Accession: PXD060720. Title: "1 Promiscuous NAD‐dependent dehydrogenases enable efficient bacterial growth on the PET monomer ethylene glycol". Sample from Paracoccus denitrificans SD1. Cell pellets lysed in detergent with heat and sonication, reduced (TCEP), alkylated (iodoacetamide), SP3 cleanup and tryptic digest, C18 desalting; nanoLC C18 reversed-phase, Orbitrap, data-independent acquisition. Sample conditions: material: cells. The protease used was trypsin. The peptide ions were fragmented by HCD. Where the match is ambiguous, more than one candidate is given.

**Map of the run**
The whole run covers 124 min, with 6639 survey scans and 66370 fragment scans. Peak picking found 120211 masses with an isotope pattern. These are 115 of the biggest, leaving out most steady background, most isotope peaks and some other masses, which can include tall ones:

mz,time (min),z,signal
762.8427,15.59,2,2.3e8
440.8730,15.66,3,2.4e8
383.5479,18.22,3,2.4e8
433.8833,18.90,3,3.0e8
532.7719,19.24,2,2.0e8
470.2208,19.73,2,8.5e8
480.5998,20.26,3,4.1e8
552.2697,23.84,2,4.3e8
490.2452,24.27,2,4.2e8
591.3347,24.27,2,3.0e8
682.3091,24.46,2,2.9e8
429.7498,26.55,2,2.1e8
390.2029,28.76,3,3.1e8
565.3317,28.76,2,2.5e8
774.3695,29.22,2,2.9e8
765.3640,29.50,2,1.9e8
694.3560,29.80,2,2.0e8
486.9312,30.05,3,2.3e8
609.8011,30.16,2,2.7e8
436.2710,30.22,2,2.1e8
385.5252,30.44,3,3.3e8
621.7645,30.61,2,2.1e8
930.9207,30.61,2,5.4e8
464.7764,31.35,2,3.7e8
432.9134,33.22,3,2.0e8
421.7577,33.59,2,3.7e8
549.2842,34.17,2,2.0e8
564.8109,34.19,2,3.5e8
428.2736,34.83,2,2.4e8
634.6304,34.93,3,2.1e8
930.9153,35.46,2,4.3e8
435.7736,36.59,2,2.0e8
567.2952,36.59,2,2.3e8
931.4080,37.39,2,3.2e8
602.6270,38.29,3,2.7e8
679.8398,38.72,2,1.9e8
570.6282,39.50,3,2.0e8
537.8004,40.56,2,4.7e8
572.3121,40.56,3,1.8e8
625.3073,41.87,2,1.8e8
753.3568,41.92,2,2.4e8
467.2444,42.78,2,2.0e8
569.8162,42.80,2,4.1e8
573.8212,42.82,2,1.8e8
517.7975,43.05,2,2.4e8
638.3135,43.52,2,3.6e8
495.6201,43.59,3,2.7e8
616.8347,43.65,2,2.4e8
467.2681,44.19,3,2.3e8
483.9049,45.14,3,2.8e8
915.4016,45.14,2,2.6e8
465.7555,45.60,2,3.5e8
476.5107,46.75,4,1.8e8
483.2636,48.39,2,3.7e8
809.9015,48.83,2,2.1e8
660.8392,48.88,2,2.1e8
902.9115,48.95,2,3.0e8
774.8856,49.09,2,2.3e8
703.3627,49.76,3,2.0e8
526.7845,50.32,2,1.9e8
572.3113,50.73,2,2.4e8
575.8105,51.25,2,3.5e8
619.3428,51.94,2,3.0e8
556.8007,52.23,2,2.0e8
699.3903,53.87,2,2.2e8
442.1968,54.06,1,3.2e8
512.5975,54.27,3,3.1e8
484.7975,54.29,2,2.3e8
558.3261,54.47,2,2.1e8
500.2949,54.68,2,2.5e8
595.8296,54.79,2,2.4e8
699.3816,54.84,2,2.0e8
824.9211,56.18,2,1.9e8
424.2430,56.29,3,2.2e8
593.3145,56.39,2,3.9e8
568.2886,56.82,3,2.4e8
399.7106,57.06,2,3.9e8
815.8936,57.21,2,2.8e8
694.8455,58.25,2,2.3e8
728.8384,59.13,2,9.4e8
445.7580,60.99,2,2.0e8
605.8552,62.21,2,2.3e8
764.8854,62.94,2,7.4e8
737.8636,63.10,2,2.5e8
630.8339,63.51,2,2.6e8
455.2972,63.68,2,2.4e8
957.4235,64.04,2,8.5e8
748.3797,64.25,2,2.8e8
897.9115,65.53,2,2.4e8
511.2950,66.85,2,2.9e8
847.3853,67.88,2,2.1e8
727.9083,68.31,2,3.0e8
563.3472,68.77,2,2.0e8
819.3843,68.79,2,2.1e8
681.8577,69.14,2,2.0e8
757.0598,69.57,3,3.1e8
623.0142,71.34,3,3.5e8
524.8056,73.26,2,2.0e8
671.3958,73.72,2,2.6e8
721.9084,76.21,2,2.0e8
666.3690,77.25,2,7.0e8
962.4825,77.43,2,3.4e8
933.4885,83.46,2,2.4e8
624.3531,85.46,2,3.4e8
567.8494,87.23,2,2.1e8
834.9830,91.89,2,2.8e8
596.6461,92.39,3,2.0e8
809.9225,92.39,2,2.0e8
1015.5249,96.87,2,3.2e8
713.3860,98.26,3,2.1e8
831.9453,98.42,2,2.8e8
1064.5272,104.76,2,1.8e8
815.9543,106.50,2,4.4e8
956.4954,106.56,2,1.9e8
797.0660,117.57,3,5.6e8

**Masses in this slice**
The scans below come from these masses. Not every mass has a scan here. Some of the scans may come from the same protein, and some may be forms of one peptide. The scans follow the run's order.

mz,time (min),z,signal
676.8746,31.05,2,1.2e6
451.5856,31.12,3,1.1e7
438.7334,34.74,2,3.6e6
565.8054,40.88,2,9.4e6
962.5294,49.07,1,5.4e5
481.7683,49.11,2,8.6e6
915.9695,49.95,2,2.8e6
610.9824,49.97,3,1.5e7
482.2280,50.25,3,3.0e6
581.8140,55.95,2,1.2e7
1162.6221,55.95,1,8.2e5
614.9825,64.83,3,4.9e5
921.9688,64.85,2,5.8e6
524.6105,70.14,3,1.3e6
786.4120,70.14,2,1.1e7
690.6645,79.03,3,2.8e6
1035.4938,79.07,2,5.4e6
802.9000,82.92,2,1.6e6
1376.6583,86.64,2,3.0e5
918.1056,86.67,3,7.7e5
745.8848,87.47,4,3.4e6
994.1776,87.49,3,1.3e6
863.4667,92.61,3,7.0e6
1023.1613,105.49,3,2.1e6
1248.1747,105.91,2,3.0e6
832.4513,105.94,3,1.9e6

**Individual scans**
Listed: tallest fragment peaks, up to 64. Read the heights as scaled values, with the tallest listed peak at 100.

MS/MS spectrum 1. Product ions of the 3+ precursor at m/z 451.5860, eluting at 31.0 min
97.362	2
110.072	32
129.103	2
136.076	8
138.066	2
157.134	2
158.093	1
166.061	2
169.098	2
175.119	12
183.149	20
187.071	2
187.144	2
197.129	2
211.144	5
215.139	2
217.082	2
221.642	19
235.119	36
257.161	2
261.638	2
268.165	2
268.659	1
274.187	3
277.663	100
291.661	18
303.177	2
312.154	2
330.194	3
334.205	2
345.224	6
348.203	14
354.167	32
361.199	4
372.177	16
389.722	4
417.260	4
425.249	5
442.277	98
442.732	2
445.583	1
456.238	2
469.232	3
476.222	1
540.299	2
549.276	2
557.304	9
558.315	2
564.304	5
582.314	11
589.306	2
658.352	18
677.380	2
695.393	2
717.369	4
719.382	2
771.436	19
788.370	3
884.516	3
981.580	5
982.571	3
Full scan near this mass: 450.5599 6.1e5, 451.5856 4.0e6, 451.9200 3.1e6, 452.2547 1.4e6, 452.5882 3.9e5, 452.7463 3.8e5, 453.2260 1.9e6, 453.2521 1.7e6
Sequences that fit:
  HPHPILTDPAVR 99%
From: Extracellular solute-binding protein, family 5 (Pden_0608, A1AZM6)
Ions assigned: 175.119 is y1, 274.187 is y2, 345.224 is y3, 442.277 is y4, 221.642 is y4^2+, 557.304 is y5, 658.352 is y6, 771.436 is y7, 884.516 is y8, 981.580 is y9, 235.119 is b2, 372.177 is b3, 469.232 is b4, 582.314 is b5, 291.661 is b5^2+, 695.393 is b6, 348.203 is b6^2+, 456.238 is b8^2+, 158.093 is y1-17, 257.161 is y2-17, 425.249 is y4-17, 354.167 is b3-18, 564.304 is b5-18, 389.722 is b7-18^2+, 445.583 is precursor-18^3+, 169.098 is internal PA, 183.149 is internal PI-28, 187.144 is internal LT-28, 197.129 is internal LT-18, 211.144 is internal PI, 215.139 is internal LT, 217.082 is internal TD, 268.165 is internal PAV, 540.299 is internal PILTD, 110.072 is Imm-H

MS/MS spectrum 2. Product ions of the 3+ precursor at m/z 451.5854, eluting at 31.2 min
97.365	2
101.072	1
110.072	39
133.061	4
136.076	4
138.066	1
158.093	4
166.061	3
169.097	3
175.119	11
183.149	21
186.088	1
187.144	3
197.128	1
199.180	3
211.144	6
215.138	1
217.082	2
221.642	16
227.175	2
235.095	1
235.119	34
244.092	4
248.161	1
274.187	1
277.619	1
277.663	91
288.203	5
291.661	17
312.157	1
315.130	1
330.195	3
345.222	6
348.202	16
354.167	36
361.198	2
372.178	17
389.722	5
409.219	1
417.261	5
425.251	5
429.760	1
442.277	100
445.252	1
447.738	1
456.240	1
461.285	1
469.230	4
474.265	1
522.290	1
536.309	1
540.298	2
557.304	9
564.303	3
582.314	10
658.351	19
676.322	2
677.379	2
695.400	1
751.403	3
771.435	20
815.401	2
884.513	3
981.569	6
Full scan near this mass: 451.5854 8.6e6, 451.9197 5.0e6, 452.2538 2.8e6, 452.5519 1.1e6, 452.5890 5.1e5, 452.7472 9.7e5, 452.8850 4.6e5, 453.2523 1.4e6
The same precursor as scan 1 and at about the same time. Recurring here: scan 1's y3, y4, y4^2+, y5, y6, y7, y8 and y9.
Sequences that fit:
  HPHPILTDPAVR 99%
From: Extracellular solute-binding protein, family 5 (Pden_0608, A1AZM6)
Ions assigned: 175.119 is y1, 274.187 is y2, 345.222 is y3, 442.277 is y4, 221.642 is y4^2+, 557.304 is y5, 658.351 is y6, 771.435 is y7, 884.513 is y8, 981.569 is y9, 235.119 is b2, 372.178 is b3, 469.230 is b4, 582.314 is b5, 291.661 is b5^2+, 695.400 is b6, 348.202 is b6^2+, 456.240 is b8^2+, 158.093 is y1-17, 425.251 is y4-17, 354.167 is b3-18, 564.303 is b5-18, 389.722 is b7-18^2+, 169.097 is internal PA, 183.149 is internal PI-28, 187.144 is internal LT-28, 197.128 is internal LT-18, 199.180 is internal IL-28, 211.144 is internal PI, 215.138 is internal LT, 217.082 is internal TD, 227.175 is internal IL, 445.252 is internal PHPI, 461.285 is internal HPIL, 110.072 is Imm-H

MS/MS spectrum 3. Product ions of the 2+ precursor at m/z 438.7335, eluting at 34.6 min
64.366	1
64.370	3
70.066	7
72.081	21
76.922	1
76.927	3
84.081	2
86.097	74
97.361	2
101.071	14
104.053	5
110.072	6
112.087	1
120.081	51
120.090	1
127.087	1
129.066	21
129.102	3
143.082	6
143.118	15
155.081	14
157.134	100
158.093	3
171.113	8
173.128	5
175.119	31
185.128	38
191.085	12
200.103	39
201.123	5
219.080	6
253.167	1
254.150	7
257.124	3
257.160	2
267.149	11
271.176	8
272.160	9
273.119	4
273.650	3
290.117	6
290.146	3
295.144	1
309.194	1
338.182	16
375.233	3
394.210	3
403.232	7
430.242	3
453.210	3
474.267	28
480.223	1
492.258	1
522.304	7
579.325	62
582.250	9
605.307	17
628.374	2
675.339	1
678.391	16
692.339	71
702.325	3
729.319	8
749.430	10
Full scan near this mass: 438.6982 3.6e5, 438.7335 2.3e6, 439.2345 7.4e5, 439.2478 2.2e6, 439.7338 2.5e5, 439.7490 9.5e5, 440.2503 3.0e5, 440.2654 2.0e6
Sequences that fit:
  ALSMAIDR 99%
From: Extracellular solute-binding protein, family 5 (Pden_0608, A1AZM6)
Ions assigned: 175.119 is y1, 290.146 is y2, 403.232 is y3, 474.267 is y4, 605.307 is y5, 692.339 is y6, 185.128 is b2, 272.160 is b3, 158.093 is y1-17, 273.119 is y2-17, 394.210 is y7-18^2+, 254.150 is b3-18, 157.134 is a2, 173.128 is internal LS-28, 191.085 is internal SM-28, 201.123 is internal LS, 219.080 is internal SM, 290.117 is internal SMA, 86.097 is Imm-L/I, 104.053 is Imm-M, 112.087 is Imm-R-17

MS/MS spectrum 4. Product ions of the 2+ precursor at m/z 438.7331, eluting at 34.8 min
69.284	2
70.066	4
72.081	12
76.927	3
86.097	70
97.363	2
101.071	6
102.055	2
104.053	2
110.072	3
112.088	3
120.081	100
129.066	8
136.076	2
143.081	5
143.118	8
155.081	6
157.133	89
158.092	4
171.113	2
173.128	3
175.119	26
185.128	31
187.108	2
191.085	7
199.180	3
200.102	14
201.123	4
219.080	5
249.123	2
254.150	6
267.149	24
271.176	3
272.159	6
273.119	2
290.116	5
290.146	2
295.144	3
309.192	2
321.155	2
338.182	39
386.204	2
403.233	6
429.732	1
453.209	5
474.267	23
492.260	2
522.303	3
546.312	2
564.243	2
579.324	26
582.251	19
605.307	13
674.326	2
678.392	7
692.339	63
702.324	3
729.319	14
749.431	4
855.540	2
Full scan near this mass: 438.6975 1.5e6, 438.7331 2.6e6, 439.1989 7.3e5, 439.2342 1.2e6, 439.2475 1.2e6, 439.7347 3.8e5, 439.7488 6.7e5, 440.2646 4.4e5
The same precursor as scan 3 and at about the same time. The peaks in common include scan 3's b2, b3, y1, y2, y3, y4, y5 and y6.
Sequences that fit:
  ALSMAIDR 99%
From: Extracellular solute-binding protein, family 5 (Pden_0608, A1AZM6)
Ions assigned: 175.119 is y1, 290.146 is y2, 403.233 is y3, 474.267 is y4, 605.307 is y5, 692.339 is y6, 185.128 is b2, 272.159 is b3, 158.092 is y1-17, 273.119 is y2-17, 386.204 is y3-17, 674.326 is y6-18, 254.150 is b3-18, 157.133 is a2, 429.732 is precursor-18^2+, 173.128 is internal LS-28, 191.085 is internal SM-28, 201.123 is internal LS, 219.080 is internal SM, 290.116 is internal SMA, 86.097 is Imm-L/I, 104.053 is Imm-M, 112.088 is Imm-R-17

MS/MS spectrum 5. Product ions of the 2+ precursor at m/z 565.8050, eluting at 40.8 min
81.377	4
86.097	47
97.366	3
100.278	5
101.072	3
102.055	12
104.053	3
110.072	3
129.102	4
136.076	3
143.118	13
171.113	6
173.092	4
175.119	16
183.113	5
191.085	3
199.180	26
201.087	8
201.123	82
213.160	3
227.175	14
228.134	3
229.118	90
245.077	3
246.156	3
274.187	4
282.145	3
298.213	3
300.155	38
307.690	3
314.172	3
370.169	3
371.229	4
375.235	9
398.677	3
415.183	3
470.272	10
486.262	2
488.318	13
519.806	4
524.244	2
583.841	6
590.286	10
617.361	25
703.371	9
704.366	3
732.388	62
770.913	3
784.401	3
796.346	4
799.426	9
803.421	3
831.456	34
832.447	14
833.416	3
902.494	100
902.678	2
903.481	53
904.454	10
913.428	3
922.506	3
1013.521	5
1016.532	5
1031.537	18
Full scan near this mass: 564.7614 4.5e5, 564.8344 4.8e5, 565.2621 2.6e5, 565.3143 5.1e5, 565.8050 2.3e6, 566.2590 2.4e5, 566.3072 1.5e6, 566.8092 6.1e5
Sequences that fit:
  VEAVDELTVR 99%
From: Extracellular solute-binding protein, family 5 (Pden_0608, A1AZM6)
Ions assigned: 175.119 is y1, 274.187 is y2, 375.235 is y3, 488.318 is y4, 617.361 is y5, 732.388 is y6, 831.456 is y7, 902.494 is y8, 1031.537 is y9, 229.118 is b2, 300.155 is b3, 1013.521 is y9-18, 282.145 is b3-18, 201.123 is a2, 143.118 is internal AV-28, 171.113 is internal AV, 173.092 is internal EA-28, 201.087 is internal EA, 245.077 is internal DE, 415.183 is internal EAVD, 86.097 is Imm-L/I, 102.055 is Imm-E

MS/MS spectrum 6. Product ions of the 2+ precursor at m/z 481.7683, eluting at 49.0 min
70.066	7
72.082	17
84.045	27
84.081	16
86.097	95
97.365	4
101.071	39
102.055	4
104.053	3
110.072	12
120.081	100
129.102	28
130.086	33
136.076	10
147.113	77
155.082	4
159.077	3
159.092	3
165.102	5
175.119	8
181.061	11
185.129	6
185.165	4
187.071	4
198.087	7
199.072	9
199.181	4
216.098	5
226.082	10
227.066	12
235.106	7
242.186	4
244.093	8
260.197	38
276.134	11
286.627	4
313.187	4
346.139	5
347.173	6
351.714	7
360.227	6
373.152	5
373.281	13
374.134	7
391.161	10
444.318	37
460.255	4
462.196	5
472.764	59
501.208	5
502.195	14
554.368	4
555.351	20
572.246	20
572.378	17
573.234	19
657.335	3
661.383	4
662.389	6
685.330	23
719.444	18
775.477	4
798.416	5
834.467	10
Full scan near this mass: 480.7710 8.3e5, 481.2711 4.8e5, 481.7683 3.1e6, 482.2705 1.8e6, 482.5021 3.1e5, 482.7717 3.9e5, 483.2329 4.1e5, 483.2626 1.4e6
Sequences that fit:
  QDFQALIK 99%
From: Extracellular solute-binding protein, family 5 (Pden_0608, A1AZM6)
Ions assigned: 147.113 is y1, 260.197 is y2, 373.281 is y3, 444.318 is y4, 572.378 is y5, 719.444 is y6, 360.227 is y6^2+, 834.467 is y7, 244.093 is b2, 391.161 is b3, 129.102 is y1-18, 130.086 is y1-17, 242.186 is y2-18, 555.351 is y5-17, 351.714 is y6-17^2+, 226.082 is b2-18, 227.066 is b2-17, 373.152 is b3-18, 374.134 is b3-17, 501.208 is b4-18, 502.195 is b4-17, 572.246 is b5-18, 573.234 is b5-17, 685.330 is b6-18, 798.416 is b7-18, 101.071 is a1, 216.098 is a2, 472.764 is precursor-18^2+, 185.129 is internal AL, 276.134 is internal FQ, 313.187 is internal QAL, 347.173 is internal FQA, 460.255 is internal FQAL, 462.196 is internal DFQA, 84.045 is Imm-Q-17, 84.081 is Imm-K-17, 86.097 is Imm-L/I, 120.081 is Imm-F

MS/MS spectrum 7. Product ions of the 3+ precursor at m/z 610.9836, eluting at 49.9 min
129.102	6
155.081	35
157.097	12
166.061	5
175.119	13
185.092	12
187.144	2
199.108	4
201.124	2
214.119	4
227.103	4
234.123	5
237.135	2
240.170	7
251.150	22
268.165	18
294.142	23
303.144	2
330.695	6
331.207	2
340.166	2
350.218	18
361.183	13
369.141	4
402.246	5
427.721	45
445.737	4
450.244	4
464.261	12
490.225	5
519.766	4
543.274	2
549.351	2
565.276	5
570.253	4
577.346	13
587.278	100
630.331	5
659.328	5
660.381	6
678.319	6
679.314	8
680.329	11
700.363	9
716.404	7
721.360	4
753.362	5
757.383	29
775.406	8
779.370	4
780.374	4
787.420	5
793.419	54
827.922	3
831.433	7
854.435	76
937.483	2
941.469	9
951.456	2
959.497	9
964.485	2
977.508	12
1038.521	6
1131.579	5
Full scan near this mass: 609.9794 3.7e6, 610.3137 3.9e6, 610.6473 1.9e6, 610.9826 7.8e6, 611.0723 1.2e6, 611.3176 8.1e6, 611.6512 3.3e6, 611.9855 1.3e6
Sequences that fit:
  IHVNLTDPSPGLPEGER 99%
From: Extracellular solute-binding protein, family 5 (Pden_0608, A1AZM6)
Ions assigned: 175.119 is y1, 361.183 is y3, 490.225 is y4, 587.278 is y5, 294.142 is y5^2+, 700.363 is y6, 757.383 is y7, 854.435 is y8, 427.721 is y8^2+, 941.469 is y9, 1038.521 is y10, 519.766 is y10^2+, 251.150 is b2, 350.218 is b3, 464.261 is b4, 577.346 is b5, 793.419 is b7, 445.737 is b8^2+, 977.508 is b9, 1131.579 is b11, 570.253 is y5-17, 660.381 is b6-18, 330.695 is b6-18^2+, 775.406 is b7-18, 959.497 is b9-18, 549.351 is a5, 155.081 is internal PG, 157.097 is internal PS-28, 185.092 is internal PS, 199.108 is internal PE-28, 214.119 is internal VN, 227.103 is internal PE, 237.135 is internal HV, 268.165 is internal PGL

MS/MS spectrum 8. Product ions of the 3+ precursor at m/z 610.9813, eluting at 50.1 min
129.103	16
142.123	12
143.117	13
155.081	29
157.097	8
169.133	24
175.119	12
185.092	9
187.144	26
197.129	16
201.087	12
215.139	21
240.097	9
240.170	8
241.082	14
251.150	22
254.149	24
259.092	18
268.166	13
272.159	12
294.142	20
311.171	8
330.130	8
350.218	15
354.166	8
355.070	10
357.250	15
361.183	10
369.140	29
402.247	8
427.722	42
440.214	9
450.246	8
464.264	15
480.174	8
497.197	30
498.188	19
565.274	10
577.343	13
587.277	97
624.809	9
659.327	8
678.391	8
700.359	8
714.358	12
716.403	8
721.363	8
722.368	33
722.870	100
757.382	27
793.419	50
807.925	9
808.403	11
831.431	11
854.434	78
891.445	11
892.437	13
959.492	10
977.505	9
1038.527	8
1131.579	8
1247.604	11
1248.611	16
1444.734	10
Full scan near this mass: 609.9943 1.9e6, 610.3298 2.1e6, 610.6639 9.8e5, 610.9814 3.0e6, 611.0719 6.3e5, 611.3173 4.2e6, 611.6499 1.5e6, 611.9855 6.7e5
Same precursor as scan 7 and at about the same time. Shared peaks include that scan's y3, y5, y5^2+, y6, y7, y8, y8^2+ and y10.
Sequences that fit:
  IHVNLTDPSPGLPEGER 99%
From: Extracellular solute-binding protein, family 5 (Pden_0608, A1AZM6)
Ions assigned: 175.119 is y1, 361.183 is y3, 587.277 is y5, 294.142 is y5^2+, 700.359 is y6, 757.382 is y7, 854.434 is y8, 427.722 is y8^2+, 1038.527 is y10, 251.150 is b2, 350.218 is b3, 464.264 is b4, 577.343 is b5, 678.391 is b6, 793.419 is b7, 977.505 is b9, 1131.579 is b11, 959.492 is b9-18, 268.166 is internal PGL

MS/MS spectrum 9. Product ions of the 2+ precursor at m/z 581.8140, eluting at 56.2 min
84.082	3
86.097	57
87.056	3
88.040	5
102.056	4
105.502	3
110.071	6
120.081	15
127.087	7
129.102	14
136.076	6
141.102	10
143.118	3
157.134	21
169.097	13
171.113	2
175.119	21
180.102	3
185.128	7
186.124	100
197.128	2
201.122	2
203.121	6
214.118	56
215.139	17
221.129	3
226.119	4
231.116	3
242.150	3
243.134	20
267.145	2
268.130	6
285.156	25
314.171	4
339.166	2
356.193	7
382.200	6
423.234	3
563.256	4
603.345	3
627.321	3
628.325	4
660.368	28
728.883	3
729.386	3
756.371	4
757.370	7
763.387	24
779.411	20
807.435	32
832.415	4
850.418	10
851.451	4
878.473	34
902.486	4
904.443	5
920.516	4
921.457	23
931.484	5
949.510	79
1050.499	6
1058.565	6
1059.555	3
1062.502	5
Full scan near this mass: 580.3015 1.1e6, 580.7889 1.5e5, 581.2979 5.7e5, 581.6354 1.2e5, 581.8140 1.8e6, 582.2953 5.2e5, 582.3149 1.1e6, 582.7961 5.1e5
Sequences that fit:
  NVAAFGSLVER 99%
From: Extracellular solute-binding protein, family 5 (Pden_0608, A1AZM6)
Ions assigned: 175.119 is y1, 603.345 is y5, 660.368 is y6, 807.435 is y7, 878.473 is y8, 949.510 is y9, 214.118 is b2, 285.156 is b3, 356.193 is b4, 267.145 is b3-18, 268.130 is b3-17, 339.166 is b4-17, 87.056 is a1, 186.124 is a2, 143.118 is internal VA-28, 171.113 is internal VA, 201.122 is internal SL, 242.150 is internal VAA, 86.097 is Imm-L/I, 102.056 is Imm-E, 120.081 is Imm-F
Probable second peptide in the scan: LEASPGWFTR [z=2] - 243.134 is b2, 314.171 is b3, 423.234 is y3, 763.387 is y6, 850.418 is y7, 921.457 is y8, 1050.499 is y9

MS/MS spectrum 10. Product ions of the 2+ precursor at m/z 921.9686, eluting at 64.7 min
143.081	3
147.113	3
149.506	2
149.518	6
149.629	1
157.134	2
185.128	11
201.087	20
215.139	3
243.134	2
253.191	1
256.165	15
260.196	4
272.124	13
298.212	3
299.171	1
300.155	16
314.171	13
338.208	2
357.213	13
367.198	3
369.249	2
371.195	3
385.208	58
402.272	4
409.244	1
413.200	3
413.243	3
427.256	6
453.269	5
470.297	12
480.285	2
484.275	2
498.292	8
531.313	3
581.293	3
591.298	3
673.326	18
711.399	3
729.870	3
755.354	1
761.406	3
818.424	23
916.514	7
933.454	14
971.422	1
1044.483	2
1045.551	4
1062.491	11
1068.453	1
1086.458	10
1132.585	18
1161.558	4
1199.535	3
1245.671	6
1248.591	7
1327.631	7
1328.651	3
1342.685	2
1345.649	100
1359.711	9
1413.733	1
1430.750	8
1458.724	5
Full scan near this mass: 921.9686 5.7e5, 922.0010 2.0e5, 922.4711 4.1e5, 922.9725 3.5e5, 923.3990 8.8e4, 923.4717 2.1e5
Sequences that fit:
  LAAEIPSVEN(+0.98)GGISEDLK 99%
From: Extracellular solute-binding protein, family 5 (Pden_0608, A1AZM6)
Ions assigned: 147.113 is y1, 260.196 is y2, 591.298 is y5, 761.406 is y7, 818.424 is y8, 933.454 is y9, 1062.491 is y10, 1161.558 is y11, 1248.591 is y12, 1345.649 is y13, 673.326 is y13^2+, 1458.724 is y14, 729.870 is y14^2+, 185.128 is b2, 256.165 is b3, 385.208 is b4, 498.292 is b5, 357.213 is y3-18, 1044.483 is y10-18, 1327.631 is y13-18, 367.198 is b4-18, 480.285 is b5-18, 157.134 is a2, 470.297 is a5, 143.081 is internal AA, 201.087 is internal AE, 215.139 is internal EI-28, 243.134 is internal EI, 272.124 is internal AAE, 314.171 is internal AEI, 413.200 is internal PSVE

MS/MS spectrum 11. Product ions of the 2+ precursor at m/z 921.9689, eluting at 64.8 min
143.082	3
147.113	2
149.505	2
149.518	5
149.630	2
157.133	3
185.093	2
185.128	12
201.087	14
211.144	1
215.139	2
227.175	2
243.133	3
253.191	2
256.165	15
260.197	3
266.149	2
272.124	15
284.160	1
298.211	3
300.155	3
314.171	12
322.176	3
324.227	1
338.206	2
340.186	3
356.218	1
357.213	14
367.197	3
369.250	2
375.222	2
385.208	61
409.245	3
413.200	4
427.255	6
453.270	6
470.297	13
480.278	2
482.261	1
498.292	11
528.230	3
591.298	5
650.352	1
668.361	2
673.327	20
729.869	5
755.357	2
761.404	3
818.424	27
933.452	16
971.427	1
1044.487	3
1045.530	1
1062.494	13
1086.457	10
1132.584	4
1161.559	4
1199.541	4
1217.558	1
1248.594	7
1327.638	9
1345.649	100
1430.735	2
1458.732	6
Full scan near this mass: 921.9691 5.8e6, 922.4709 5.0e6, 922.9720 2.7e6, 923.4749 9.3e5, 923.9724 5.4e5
The same precursor as scan 10 and at about the same time. Shared peaks include that scan's y9, y10, y11, y12, y13, y13^2+, y14 and y14^2+.
Sequences that fit:
  LAAEIPSVEN(+0.98)GGISEDLK 99%
From: Extracellular solute-binding protein, family 5 (Pden_0608, A1AZM6)
Ions assigned: 147.113 is y1, 260.197 is y2, 375.222 is y3, 591.298 is y5, 761.404 is y7, 818.424 is y8, 933.452 is y9, 1062.494 is y10, 1161.559 is y11, 1248.594 is y12, 1345.649 is y13, 673.327 is y13^2+, 1458.732 is y14, 729.869 is y14^2+, 185.128 is b2, 256.165 is b3, 385.208 is b4, 498.292 is b5, 357.213 is y3-18, 1044.487 is y10-18, 1327.638 is y13-18, 367.197 is b4-18, 480.278 is b5-18, 157.133 is a2, 470.297 is a5, 143.082 is internal AA, 185.093 is internal PS, 201.087 is internal AE, 211.144 is internal IP, 215.139 is internal EI-28, 243.133 is internal EI, 266.149 is internal PSV-18, 272.124 is internal AAE, 284.160 is internal PSV, 314.171 is internal AEI, 322.176 is internal EIP-18, 340.186 is internal EIP, 413.200 is internal PSVE, 528.230 is internal PSVEN(+0.98)

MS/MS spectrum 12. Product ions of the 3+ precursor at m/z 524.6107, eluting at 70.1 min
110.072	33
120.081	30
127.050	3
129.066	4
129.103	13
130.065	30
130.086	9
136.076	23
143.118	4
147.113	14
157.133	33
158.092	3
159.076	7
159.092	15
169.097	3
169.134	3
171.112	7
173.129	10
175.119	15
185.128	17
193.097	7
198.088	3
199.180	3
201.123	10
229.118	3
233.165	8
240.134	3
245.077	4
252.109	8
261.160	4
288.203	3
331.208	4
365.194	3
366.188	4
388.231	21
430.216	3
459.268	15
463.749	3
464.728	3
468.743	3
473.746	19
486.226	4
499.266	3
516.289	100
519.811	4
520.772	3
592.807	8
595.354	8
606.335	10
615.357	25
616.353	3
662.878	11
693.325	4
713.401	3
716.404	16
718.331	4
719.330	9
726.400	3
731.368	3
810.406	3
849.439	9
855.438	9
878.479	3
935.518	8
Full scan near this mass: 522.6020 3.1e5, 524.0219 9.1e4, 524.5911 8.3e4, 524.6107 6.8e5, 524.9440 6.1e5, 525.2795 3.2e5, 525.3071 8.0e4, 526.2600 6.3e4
Sequences that fit:
  ALLDEAGWTVGAGGVR 99%
From: Extracellular solute-binding protein, family 5 (Pden_0608, A1AZM6)
Ions assigned: 175.119 is y1, 331.208 is y3, 388.231 is y4, 459.268 is y5, 516.289 is y6, 615.357 is y7, 716.404 is y8, 185.128 is b2, 158.092 is y1-17, 499.266 is y6-17, 157.133 is a2, 129.066 is internal AG, 173.129 is internal TV-28, 201.123 is internal TV, 229.118 is internal LD, 245.077 is internal DE, 159.092 is Imm-W

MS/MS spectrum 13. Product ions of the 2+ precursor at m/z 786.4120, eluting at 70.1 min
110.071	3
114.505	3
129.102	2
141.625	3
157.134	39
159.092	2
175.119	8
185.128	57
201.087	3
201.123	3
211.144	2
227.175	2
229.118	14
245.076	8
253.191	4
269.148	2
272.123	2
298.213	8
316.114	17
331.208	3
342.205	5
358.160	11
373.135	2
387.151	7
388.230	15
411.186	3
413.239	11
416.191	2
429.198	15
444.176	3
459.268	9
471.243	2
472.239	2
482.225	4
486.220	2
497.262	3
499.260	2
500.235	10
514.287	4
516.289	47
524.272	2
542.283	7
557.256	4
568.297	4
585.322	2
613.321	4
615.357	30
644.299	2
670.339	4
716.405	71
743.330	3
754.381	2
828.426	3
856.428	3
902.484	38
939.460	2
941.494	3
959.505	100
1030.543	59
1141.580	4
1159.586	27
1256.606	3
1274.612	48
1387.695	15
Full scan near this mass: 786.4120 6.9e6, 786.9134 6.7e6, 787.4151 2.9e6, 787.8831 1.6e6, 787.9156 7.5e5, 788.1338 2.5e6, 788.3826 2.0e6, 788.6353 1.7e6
The same neutral mass as scan 12, at another charge and at about the same time. Recurring here: that scan's b2, y1, y3, y4, y5, y6, y7 and y8.
Sequences that fit:
  ALLDEAGWTVGAGGVR 99%
From: Extracellular solute-binding protein, family 5 (Pden_0608, A1AZM6)
Ions assigned: 175.119 is y1, 331.208 is y3, 388.230 is y4, 459.268 is y5, 516.289 is y6, 615.357 is y7, 716.405 is y8, 902.484 is y9, 959.505 is y10, 1030.543 is y11, 1159.586 is y12, 1274.612 is y13, 1387.695 is y14, 185.128 is b2, 298.213 is b3, 413.239 is b4, 542.283 is b5, 613.321 is b6, 670.339 is b7, 856.428 is b8, 499.260 is y6-17, 941.494 is y10-18, 1141.580 is y12-18, 1256.606 is y13-18, 524.272 is b5-18, 939.460 is b9-18, 157.134 is a2, 514.287 is a5, 585.322 is a6, 828.426 is a8, 201.087 is internal EA, 201.123 is internal TV, 227.175 is internal LL, 229.118 is internal LD, 245.076 is internal DE, 316.114 is internal DEA, 342.205 is internal LLD, 358.160 is internal LDE, 373.135 is internal DEAG, 416.191 is internal AGWT, 429.198 is internal LDEA, 471.243 is internal LLDE, 159.092 is Imm-W

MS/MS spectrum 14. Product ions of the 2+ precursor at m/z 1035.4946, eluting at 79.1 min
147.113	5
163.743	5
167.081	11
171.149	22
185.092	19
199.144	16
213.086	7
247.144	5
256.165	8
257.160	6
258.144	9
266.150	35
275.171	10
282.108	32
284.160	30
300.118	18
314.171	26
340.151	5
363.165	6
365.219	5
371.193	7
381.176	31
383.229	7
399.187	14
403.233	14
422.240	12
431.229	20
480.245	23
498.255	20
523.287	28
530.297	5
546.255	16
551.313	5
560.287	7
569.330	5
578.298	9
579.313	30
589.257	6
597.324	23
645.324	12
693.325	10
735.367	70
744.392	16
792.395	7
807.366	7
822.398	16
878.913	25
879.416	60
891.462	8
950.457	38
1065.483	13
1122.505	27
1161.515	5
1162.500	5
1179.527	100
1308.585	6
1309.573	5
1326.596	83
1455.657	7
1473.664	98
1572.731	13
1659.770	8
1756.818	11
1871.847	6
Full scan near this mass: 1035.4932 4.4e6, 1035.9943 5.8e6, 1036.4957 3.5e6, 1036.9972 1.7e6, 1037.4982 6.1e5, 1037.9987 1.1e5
Sequences that fit:
  VVDPSVFFGGDAGSPDTFQK 99%
From: Extracellular solute-binding protein, family 5 (Pden_0608, A1AZM6)
Ions assigned: 147.113 is y1, 275.171 is y2, 422.240 is y3, 523.287 is y4, 735.367 is y6, 822.398 is y7, 879.416 is y8, 950.457 is y9, 1065.483 is y10, 1122.505 is y11, 1179.527 is y12, 1326.596 is y13, 1473.664 is y14, 1572.731 is y15, 1659.770 is y16, 1756.818 is y17, 878.913 is y17^2+, 1871.847 is y18, 199.144 is b2, 314.171 is b3, 498.255 is b5, 597.324 is b6, 744.392 is b7, 891.462 is b8, 257.160 is y2-18, 258.144 is y2-17, 1161.515 is y12-18, 1162.500 is y12-17, 1308.585 is y13-18, 1309.573 is y13-17, 1455.657 is y14-18, 480.245 is b5-18, 579.313 is b6-18, 171.149 is a2, 569.330 is a6, 167.081 is internal PS-18, 185.092 is internal PS, 213.086 is internal DP, 247.144 is internal VF, 266.150 is internal PSV-18, 282.108 is internal DPS-18, 284.160 is internal PSV, 300.118 is internal DPS, 399.187 is internal VDPS, 431.229 is internal PSVF, 578.298 is internal PSVFF, 589.257 is internal PDTFQ

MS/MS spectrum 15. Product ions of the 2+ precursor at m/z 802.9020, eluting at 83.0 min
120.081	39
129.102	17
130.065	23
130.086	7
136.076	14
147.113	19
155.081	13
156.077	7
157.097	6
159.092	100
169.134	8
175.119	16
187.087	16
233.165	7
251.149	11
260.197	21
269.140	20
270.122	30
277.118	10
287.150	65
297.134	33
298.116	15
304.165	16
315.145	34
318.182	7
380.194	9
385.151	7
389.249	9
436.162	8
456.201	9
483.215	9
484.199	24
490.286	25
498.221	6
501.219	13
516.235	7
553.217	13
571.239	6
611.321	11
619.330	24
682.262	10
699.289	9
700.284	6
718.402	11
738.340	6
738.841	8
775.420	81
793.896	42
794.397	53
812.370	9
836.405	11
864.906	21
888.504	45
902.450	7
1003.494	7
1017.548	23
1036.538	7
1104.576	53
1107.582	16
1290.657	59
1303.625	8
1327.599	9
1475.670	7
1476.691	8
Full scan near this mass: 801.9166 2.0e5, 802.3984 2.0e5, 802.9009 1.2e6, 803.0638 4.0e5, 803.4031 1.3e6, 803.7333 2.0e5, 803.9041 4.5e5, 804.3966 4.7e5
Sequences that fit:
  QWWSEIGVETELK 99%
From: Extracellular solute-binding protein, family 5 (Pden_0608, A1AZM6)
Ions assigned: 147.113 is y1, 260.197 is y2, 490.286 is y4, 619.330 is y5, 718.402 is y6, 775.420 is y7, 888.504 is y8, 1017.548 is y9, 1104.576 is y10, 1290.657 is y11, 315.145 is b2, 501.219 is b3, 129.102 is y1-18, 130.086 is y1-17, 297.134 is b2-18, 298.116 is b2-17, 483.215 is b3-18, 484.199 is b3-17, 699.289 is b5-18, 812.370 is b6-18, 1327.599 is b11-18, 287.150 is a2, 793.896 is precursor-18^2+, 159.092 is Imm-W, 794.397 is precursor-18^2+ isotope
Probable second peptide in the scan: VGFIYVGPVGDGGWTYQHDLAR [z=3] - 157.097 is b2, 175.119 is y1, 304.165 is b3, 611.321 is y5, 902.450 is y7, 1003.494 is y8, 1303.625 is y11, 1475.670 is y13

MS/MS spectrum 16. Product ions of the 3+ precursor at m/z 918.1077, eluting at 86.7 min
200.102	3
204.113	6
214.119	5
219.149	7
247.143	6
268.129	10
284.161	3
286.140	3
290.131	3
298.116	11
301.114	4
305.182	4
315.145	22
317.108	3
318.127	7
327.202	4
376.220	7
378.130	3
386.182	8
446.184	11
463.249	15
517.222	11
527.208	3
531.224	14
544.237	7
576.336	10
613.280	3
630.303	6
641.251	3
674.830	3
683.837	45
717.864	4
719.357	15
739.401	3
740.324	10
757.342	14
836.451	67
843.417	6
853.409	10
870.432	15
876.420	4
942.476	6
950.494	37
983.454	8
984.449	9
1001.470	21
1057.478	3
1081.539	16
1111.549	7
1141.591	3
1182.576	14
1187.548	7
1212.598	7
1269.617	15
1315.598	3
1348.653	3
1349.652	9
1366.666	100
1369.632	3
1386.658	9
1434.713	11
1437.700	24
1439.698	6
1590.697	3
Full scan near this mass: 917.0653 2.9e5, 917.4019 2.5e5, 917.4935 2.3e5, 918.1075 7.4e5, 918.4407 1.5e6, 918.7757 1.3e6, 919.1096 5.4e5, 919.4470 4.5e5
Sequences that fit:
  GSDGQVNVIMWQAPSTMNPYLSAGTK 99%
From: Extracellular solute-binding protein, family 5 (Pden_0608, A1AZM6)
Ions assigned: 305.182 is y3, 376.220 is y4, 463.249 is y5, 576.336 is y6, 739.401 is y7, 836.451 is y8, 950.494 is y9, 1081.539 is y10, 1182.576 is y11, 1269.617 is y12, 1366.666 is y13, 683.837 is y13^2+, 1437.700 is y14, 719.357 is y14^2+, 876.420 is y16^2+, 317.108 is b4, 544.237 is b6, 757.342 is b8, 870.432 is b9, 1001.470 is b10, 1187.548 is b11, 1315.598 is b12, 1386.658 is b13, 1348.653 is y13-18, 1349.652 is y13-17, 674.830 is y13-18^2+, 527.208 is b6-17, 641.251 is b7-17, 740.324 is b8-17, 853.409 is b9-17, 983.454 is b10-18, 984.449 is b10-17, 1369.632 is b13-17, 200.102 is internal QA, 214.119 is internal VN, 268.129 is internal PST-18, 286.140 is internal PST, 290.131 is internal MW-28, 301.114 is internal DGQ, 315.145 is internal WQ, 318.127 is internal MW, 327.202 is internal NVI, 386.182 is internal WQA, 446.184 is internal MWQ, 517.222 is internal MWQA, 531.224 is internal PSTMN

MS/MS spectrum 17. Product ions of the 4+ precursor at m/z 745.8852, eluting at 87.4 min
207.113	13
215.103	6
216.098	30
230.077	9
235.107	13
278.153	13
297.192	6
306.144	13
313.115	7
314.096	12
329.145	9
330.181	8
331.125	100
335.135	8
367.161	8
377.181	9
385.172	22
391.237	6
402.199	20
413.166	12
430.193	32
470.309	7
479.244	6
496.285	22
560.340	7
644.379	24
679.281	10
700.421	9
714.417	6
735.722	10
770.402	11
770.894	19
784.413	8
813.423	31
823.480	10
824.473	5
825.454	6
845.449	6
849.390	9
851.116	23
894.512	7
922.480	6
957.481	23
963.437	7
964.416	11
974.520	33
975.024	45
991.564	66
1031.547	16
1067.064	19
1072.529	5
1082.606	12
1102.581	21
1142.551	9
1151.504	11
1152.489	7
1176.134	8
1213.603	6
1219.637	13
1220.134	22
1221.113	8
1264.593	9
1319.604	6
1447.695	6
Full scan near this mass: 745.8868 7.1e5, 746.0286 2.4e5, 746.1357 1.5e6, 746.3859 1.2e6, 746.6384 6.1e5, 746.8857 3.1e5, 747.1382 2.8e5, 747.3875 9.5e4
Sequences that fit:
  TNDVISFAANPEYRDPAKPAFATLLMK 99%
From: Extracellular solute-binding protein, family 5 (Pden_0608, A1AZM6)
Ions assigned: 278.153 is y2, 391.237 is y3, 823.480 is y7, 894.512 is y8, 991.564 is y9, 496.285 is y9^2+, 644.379 is y12^2+, 974.520 is y17^2+, 1031.547 is y18^2+, 1067.064 is y19^2+, 1102.581 is y20^2+, 784.413 is y21^3+, 1219.637 is y22^2+, 813.423 is y22^3+, 851.116 is y23^3+, 922.480 is y25^3+, 216.098 is b2, 331.125 is b3, 430.193 is b4, 313.115 is b3-18, 314.096 is b3-17, 413.166 is b4-17, 402.199 is a4, 207.113 is internal SF-28, 215.103 is internal DV, 230.077 is internal ND, 235.107 is internal SF, 297.192 is internal PAK, 306.144 is internal SFA, 329.145 is internal NDV, 377.181 is internal SFAA, 975.024 is y17^2+ isotope, 1220.134 is y22^2+ isotope

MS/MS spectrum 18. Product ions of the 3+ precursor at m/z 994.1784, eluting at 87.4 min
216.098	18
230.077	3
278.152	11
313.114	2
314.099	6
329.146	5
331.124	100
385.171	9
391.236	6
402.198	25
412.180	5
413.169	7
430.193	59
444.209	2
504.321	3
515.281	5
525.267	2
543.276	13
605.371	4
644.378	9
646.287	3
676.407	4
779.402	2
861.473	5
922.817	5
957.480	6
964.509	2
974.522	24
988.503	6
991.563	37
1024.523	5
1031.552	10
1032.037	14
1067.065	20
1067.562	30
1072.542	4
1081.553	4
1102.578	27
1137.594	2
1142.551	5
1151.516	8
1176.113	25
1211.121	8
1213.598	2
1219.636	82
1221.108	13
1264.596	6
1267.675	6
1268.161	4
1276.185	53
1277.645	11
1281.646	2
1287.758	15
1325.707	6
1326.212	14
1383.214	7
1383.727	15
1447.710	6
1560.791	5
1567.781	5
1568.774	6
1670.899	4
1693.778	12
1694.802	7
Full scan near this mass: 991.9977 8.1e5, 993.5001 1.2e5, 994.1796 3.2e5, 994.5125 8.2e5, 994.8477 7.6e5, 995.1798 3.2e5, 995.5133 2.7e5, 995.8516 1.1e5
The same neutral mass as scan 17, at another charge and at about the same time. Recurring here: scan 17's y3, y9, y12^2+, y17^2+, y18^2+, y19^2+, y20^2+ and y22^2+.
Sequences that fit:
  TNDVISFAANPEYRDPAKPAFATLLMK 99%
From: Extracellular solute-binding protein, family 5 (Pden_0608, A1AZM6)
Ions assigned: 278.152 is y2, 391.236 is y3, 504.321 is y4, 605.371 is y5, 676.407 is y6, 991.563 is y9, 1287.758 is y12, 644.378 is y12^2+, 861.473 is y15^2+, 974.522 is y17^2+, 1031.552 is y18^2+, 1067.065 is y19^2+, 1102.578 is y20^2+, 1176.113 is y21^2+, 1219.636 is y22^2+, 1325.707 is y24^2+, 1383.214 is y25^2+, 216.098 is b2, 331.124 is b3, 430.193 is b4, 543.276 is b5, 1693.778 is b15, 1211.121 is y22-17^2+, 313.114 is b3-18, 314.099 is b3-17, 412.180 is b4-18, 413.169 is b4-17, 525.267 is b5-18, 402.198 is a4, 515.281 is a5, 988.503 is precursor-17^3+, 230.077 is internal ND, 329.146 is internal NDV, 1067.562 is y19^2+ isotope, 1326.212 is y24^2+ isotope, 1383.727 is y25^2+ isotope

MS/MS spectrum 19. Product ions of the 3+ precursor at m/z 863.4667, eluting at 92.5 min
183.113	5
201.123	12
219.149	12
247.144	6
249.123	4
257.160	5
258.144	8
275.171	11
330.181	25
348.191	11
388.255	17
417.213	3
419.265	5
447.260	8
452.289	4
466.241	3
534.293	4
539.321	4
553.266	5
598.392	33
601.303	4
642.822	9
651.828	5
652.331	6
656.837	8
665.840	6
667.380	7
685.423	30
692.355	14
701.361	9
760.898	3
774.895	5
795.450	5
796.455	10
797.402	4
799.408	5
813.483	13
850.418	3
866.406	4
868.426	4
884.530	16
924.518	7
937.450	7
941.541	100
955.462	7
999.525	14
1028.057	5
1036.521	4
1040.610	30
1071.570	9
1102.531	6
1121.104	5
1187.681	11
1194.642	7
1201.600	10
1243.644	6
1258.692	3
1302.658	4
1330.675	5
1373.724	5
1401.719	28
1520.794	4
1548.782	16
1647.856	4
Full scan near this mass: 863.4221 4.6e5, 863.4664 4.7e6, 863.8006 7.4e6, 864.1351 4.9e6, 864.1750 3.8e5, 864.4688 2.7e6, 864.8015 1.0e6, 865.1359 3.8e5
Sequences that fit:
  VTFVSPRPDPFSAFVGAQSPILQK 99%
From: Extracellular solute-binding protein, family 5 (Pden_0608, A1AZM6)
Ions assigned: 275.171 is y2, 388.255 is y3, 598.392 is y5, 685.423 is y6, 813.483 is y7, 941.541 is y9, 1040.610 is y10, 1187.681 is y11, 1028.057 is y19^2+, 1071.570 is y20^2+, 1121.104 is y21^2+, 1194.642 is y22^2+, 201.123 is b2, 348.191 is b3, 447.260 is b4, 534.293 is b5, 999.525 is b9, 1243.644 is b11, 1330.675 is b12, 665.840 is b12^2+, 1401.719 is b13, 701.361 is b13^2+, 1548.782 is b14, 774.895 is b14^2+, 1647.856 is b15, 257.160 is y2-18, 258.144 is y2-17, 796.455 is y7-17, 924.518 is y9-17, 183.113 is b2-18, 330.181 is b3-18, 656.837 is b12-18^2+, 692.355 is b13-18^2+, 419.265 is a4, 1373.724 is a13, 1520.794 is a14, 219.149 is internal FV-28, 247.144 is internal FV, 249.123 is internal TF, 452.289 is internal PILQ, 466.241 is internal PRPD

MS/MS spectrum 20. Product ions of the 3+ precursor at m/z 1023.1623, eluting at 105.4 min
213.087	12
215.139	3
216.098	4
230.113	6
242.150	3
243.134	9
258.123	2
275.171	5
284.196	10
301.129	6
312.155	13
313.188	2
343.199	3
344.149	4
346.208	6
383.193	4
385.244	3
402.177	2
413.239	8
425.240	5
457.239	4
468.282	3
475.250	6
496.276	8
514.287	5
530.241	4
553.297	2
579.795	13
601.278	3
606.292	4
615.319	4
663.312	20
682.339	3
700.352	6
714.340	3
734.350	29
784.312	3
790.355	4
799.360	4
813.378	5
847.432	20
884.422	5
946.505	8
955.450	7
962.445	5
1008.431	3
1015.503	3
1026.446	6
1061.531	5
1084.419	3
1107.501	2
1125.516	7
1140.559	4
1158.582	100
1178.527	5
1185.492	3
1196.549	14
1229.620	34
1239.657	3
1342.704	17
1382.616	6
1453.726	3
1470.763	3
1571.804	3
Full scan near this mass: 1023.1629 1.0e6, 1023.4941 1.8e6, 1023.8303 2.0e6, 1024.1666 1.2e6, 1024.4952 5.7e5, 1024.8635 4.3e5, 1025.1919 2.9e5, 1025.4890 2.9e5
Sequences that fit:
  AVLETGEFDYAWNTQLAPDVIAGMEAAGK 99%
From: Extracellular solute-binding protein, family 5 (Pden_0608, A1AZM6)
Ions assigned: 275.171 is y3, 346.208 is y4, 475.250 is y5, 606.292 is y6, 663.312 is y7, 734.350 is y8, 946.505 is y10, 1061.531 is y11, 1158.582 is y12, 579.795 is y12^2+, 1229.620 is y13, 615.319 is y13^2+, 1342.704 is y14, 1470.763 is y15, 1571.804 is y16, 284.196 is b3, 413.239 is b4, 514.287 is b5, 700.352 is b7, 962.445 is b9, 1125.516 is b10, 1196.549 is b11, 1382.616 is b12, 457.239 is y5-18, 1453.726 is y15-17, 496.276 is b5-18, 553.297 is b6-18, 682.339 is b7-18, 1107.501 is b10-18, 1178.527 is b11-18, 385.244 is a4, 213.087 is internal PD, 215.139 is internal LE-28, 216.098 is internal NT, 230.113 is internal TQ, 242.150 is internal QL, 243.134 is internal LE, 258.123 is internal AW, 301.129 is internal WN, 312.155 is internal PDV, 313.188 is internal QLA, 343.199 is internal TQL, 383.193 is internal APDV, 402.177 is internal WNT, 425.240 is internal PDVI

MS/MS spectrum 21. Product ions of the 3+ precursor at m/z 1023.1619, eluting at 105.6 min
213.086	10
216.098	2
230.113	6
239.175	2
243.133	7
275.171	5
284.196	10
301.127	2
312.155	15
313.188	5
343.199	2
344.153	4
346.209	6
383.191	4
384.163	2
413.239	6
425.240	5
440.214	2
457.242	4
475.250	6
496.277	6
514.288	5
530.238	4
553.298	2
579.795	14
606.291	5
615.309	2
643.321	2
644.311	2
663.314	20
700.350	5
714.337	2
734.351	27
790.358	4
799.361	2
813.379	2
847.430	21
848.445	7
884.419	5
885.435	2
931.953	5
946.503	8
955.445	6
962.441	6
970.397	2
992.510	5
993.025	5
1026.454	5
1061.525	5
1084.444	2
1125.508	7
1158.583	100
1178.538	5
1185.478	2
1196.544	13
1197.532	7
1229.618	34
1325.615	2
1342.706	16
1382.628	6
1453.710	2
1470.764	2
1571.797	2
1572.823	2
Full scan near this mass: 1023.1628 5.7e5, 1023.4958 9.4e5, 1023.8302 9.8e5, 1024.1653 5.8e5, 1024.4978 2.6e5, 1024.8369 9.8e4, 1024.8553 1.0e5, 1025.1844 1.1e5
Same precursor as scan 20 and at about the same time. Recurring here: that scan's y11, y12, y12^2+, y13, y13^2+, y14, y15 and y16.
Sequences that fit:
  AVLETGEFDYAWNTQLAPDVIAGMEAAGK 99%
From: Extracellular solute-binding protein, family 5 (Pden_0608, A1AZM6)
Ions assigned: 275.171 is y3, 346.209 is y4, 475.250 is y5, 606.291 is y6, 663.314 is y7, 734.351 is y8, 946.503 is y10, 1061.525 is y11, 1158.583 is y12, 579.795 is y12^2+, 1229.618 is y13, 615.309 is y13^2+, 1342.706 is y14, 1470.764 is y15, 1571.797 is y16, 284.196 is b3, 413.239 is b4, 514.288 is b5, 700.350 is b7, 847.430 is b8, 962.441 is b9, 1125.508 is b10, 1196.544 is b11, 1382.628 is b12, 457.242 is y5-18, 496.277 is b5-18, 553.298 is b6-18, 1178.538 is b11-18, 213.086 is internal PD, 216.098 is internal NT, 230.113 is internal TQ, 243.133 is internal LE, 301.127 is internal WN, 312.155 is internal PDV, 313.188 is internal QLA, 343.199 is internal TQL, 383.191 is internal APDV, 425.240 is internal PDVI, 530.238 is internal WNTQ

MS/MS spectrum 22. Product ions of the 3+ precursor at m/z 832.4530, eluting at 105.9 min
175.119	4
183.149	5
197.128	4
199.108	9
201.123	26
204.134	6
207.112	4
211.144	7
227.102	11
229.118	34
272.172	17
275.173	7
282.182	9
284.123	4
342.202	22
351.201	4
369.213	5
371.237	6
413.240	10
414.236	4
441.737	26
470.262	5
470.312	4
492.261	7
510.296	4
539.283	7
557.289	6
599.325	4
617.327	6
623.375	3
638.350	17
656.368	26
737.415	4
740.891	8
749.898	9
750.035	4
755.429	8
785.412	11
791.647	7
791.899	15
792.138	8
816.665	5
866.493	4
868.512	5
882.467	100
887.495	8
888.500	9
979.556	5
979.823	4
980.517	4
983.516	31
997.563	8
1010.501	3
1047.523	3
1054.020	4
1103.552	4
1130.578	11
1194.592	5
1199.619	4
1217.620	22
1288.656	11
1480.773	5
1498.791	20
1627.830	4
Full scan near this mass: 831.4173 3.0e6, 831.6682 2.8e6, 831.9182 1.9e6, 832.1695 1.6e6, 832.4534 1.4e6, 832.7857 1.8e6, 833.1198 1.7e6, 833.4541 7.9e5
Sequences that fit:
  DIIAGSVVLEPLASFTPEGEVVPR 99%
From: Extracellular solute-binding protein, family 5 (Pden_0608, A1AZM6)
Ions assigned: 175.119 is y1, 272.172 is y2, 371.237 is y3, 470.312 is y4, 785.412 is y7, 882.467 is y8, 441.737 is y8^2+, 983.516 is y9, 492.261 is y9^2+, 1130.578 is y10, 1217.620 is y11, 1288.656 is y12, 1498.791 is y14, 749.898 is y14^2+, 1627.830 is y15, 229.118 is b2, 342.202 is b3, 413.240 is b4, 470.262 is b5, 557.289 is b6, 755.429 is b8, 868.512 is b9, 997.563 is b10, 1480.773 is y14-18, 740.891 is y14-18^2+, 539.283 is b6-18, 638.350 is b7-18, 737.415 is b8-18, 201.123 is a2, 183.149 is internal PL-28, 197.128 is internal VP, 199.108 is internal TP, 211.144 is internal PL, 227.102 is internal EP, 282.182 is internal PLA, 284.123 is internal PEG, 369.213 is internal PLAS, 617.327 is internal PLASFT

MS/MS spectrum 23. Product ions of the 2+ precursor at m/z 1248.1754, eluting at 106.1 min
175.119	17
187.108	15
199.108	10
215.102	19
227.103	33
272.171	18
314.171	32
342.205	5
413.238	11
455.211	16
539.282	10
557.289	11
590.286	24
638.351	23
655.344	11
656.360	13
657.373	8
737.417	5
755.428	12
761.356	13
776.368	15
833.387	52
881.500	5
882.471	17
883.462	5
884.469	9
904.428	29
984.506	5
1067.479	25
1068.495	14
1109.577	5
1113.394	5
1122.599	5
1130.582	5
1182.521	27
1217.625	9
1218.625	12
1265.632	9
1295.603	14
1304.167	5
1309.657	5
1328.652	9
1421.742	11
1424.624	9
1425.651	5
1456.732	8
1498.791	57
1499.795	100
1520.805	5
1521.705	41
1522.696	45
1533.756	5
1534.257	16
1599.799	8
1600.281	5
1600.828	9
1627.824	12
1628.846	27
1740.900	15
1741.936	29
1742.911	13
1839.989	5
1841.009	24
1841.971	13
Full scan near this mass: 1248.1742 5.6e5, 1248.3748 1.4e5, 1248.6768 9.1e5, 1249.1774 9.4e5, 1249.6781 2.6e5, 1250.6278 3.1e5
Same neutral mass as scan 22, at another charge and at about the same time. Recurring here: that scan's b8, y1, y2, y8, y10, y11, y14 and y15.
Sequences that fit:
  DIIAGSVVLEPLASFTPEGEVVPR 99%
From: Extracellular solute-binding protein, family 5 (Pden_0608, A1AZM6)
Ions assigned: 175.119 is y1, 272.171 is y2, 882.471 is y8, 1130.582 is y10, 1217.625 is y11, 1498.791 is y14, 1627.824 is y15, 1740.900 is y16, 342.205 is b3, 413.238 is b4, 557.289 is b6, 656.360 is b7, 755.428 is b8, 1839.989 is b18, 539.282 is b6-18, 638.351 is b7-18, 737.417 is b8-18, 1218.625 is y11 isotope, 1499.795 is y14 isotope

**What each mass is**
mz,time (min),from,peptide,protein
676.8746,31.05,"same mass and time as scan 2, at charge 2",HPHPILTDPAVR,"Extracellular solute-binding protein, family 5 (A1AZM6)"
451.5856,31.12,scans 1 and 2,HPHPILTDPAVR,"Extracellular solute-binding protein, family 5 (A1AZM6)"
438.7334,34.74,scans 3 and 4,ALSMAIDR,"Extracellular solute-binding protein, family 5 (A1AZM6)"
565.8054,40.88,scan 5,VEAVDELTVR,"Extracellular solute-binding protein, family 5 (A1AZM6)"
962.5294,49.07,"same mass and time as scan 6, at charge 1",QDFQALIK,"Extracellular solute-binding protein, family 5 (A1AZM6)"
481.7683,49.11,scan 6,QDFQALIK,"Extracellular solute-binding protein, family 5 (A1AZM6)"
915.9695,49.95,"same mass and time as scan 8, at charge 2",IHVNLTDPSPGLPEGER,"Extracellular solute-binding protein, family 5 (A1AZM6)"
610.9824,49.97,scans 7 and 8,IHVNLTDPSPGLPEGER,"Extracellular solute-binding protein, family 5 (A1AZM6)"
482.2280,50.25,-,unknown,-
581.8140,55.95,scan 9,NVAAFGSLVER,"Extracellular solute-binding protein, family 5 (A1AZM6)"
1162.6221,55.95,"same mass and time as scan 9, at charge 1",NVAAFGSLVER,"Extracellular solute-binding protein, family 5 (A1AZM6)"
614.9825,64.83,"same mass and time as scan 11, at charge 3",LAAEIPSVEN(+0.98)GGISEDLK,"Extracellular solute-binding protein, family 5 (A1AZM6)"
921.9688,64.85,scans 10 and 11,LAAEIPSVEN(+0.98)GGISEDLK,"Extracellular solute-binding protein, family 5 (A1AZM6)"
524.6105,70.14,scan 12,ALLDEAGWTVGAGGVR,"Extracellular solute-binding protein, family 5 (A1AZM6)"
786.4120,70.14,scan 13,ALLDEAGWTVGAGGVR,"Extracellular solute-binding protein, family 5 (A1AZM6)"
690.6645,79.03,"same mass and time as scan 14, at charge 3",VVDPSVFFGGDAGSPDTFQK,"Extracellular solute-binding protein, family 5 (A1AZM6)"
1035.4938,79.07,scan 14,VVDPSVFFGGDAGSPDTFQK,"Extracellular solute-binding protein, family 5 (A1AZM6)"
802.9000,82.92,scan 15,QWWSEIGVETELK,"Extracellular solute-binding protein, family 5 (A1AZM6)"
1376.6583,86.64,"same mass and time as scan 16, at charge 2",GSDGQVNVIMWQAPSTMNPYLSAGTK,"Extracellular solute-binding protein, family 5 (A1AZM6)"
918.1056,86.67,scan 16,GSDGQVNVIMWQAPSTMNPYLSAGTK,"Extracellular solute-binding protein, family 5 (A1AZM6)"
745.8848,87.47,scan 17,TNDVISFAANPEYRDPAKPAFATLLMK,"Extracellular solute-binding protein, family 5 (A1AZM6)"
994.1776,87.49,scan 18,TNDVISFAANPEYRDPAKPAFATLLMK,"Extracellular solute-binding protein, family 5 (A1AZM6)"
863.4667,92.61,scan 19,VTFVSPRPDPFSAFVGAQSPILQK,"Extracellular solute-binding protein, family 5 (A1AZM6)"
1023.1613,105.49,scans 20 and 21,AVLETGEFDYAWNTQLAPDVIAGMEAAGK,"Extracellular solute-binding protein, family 5 (A1AZM6)"
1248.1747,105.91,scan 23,DIIAGSVVLEPLASFTPEGEVVPR,"Extracellular solute-binding protein, family 5 (A1AZM6)"
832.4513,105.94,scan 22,DIIAGSVVLEPLASFTPEGEVVPR,"Extracellular solute-binding protein, family 5 (A1AZM6)"

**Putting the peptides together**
- Scans 1, 2, 3, 4, 5, 6, 7, 8, 9, 10, 11, 12, 13, 14, 15, 16, 17, 18, 19, 20, 21, 22 and 23: 15 peptides of Extracellular solute-binding protein, family 5 (Pden_0608, A1AZM6). These scans cover residues 25-92, 141-174, 208-234, 245-273, 276-303, 308-319, 321-328, 370-385 and 405-445 of its 566 residues.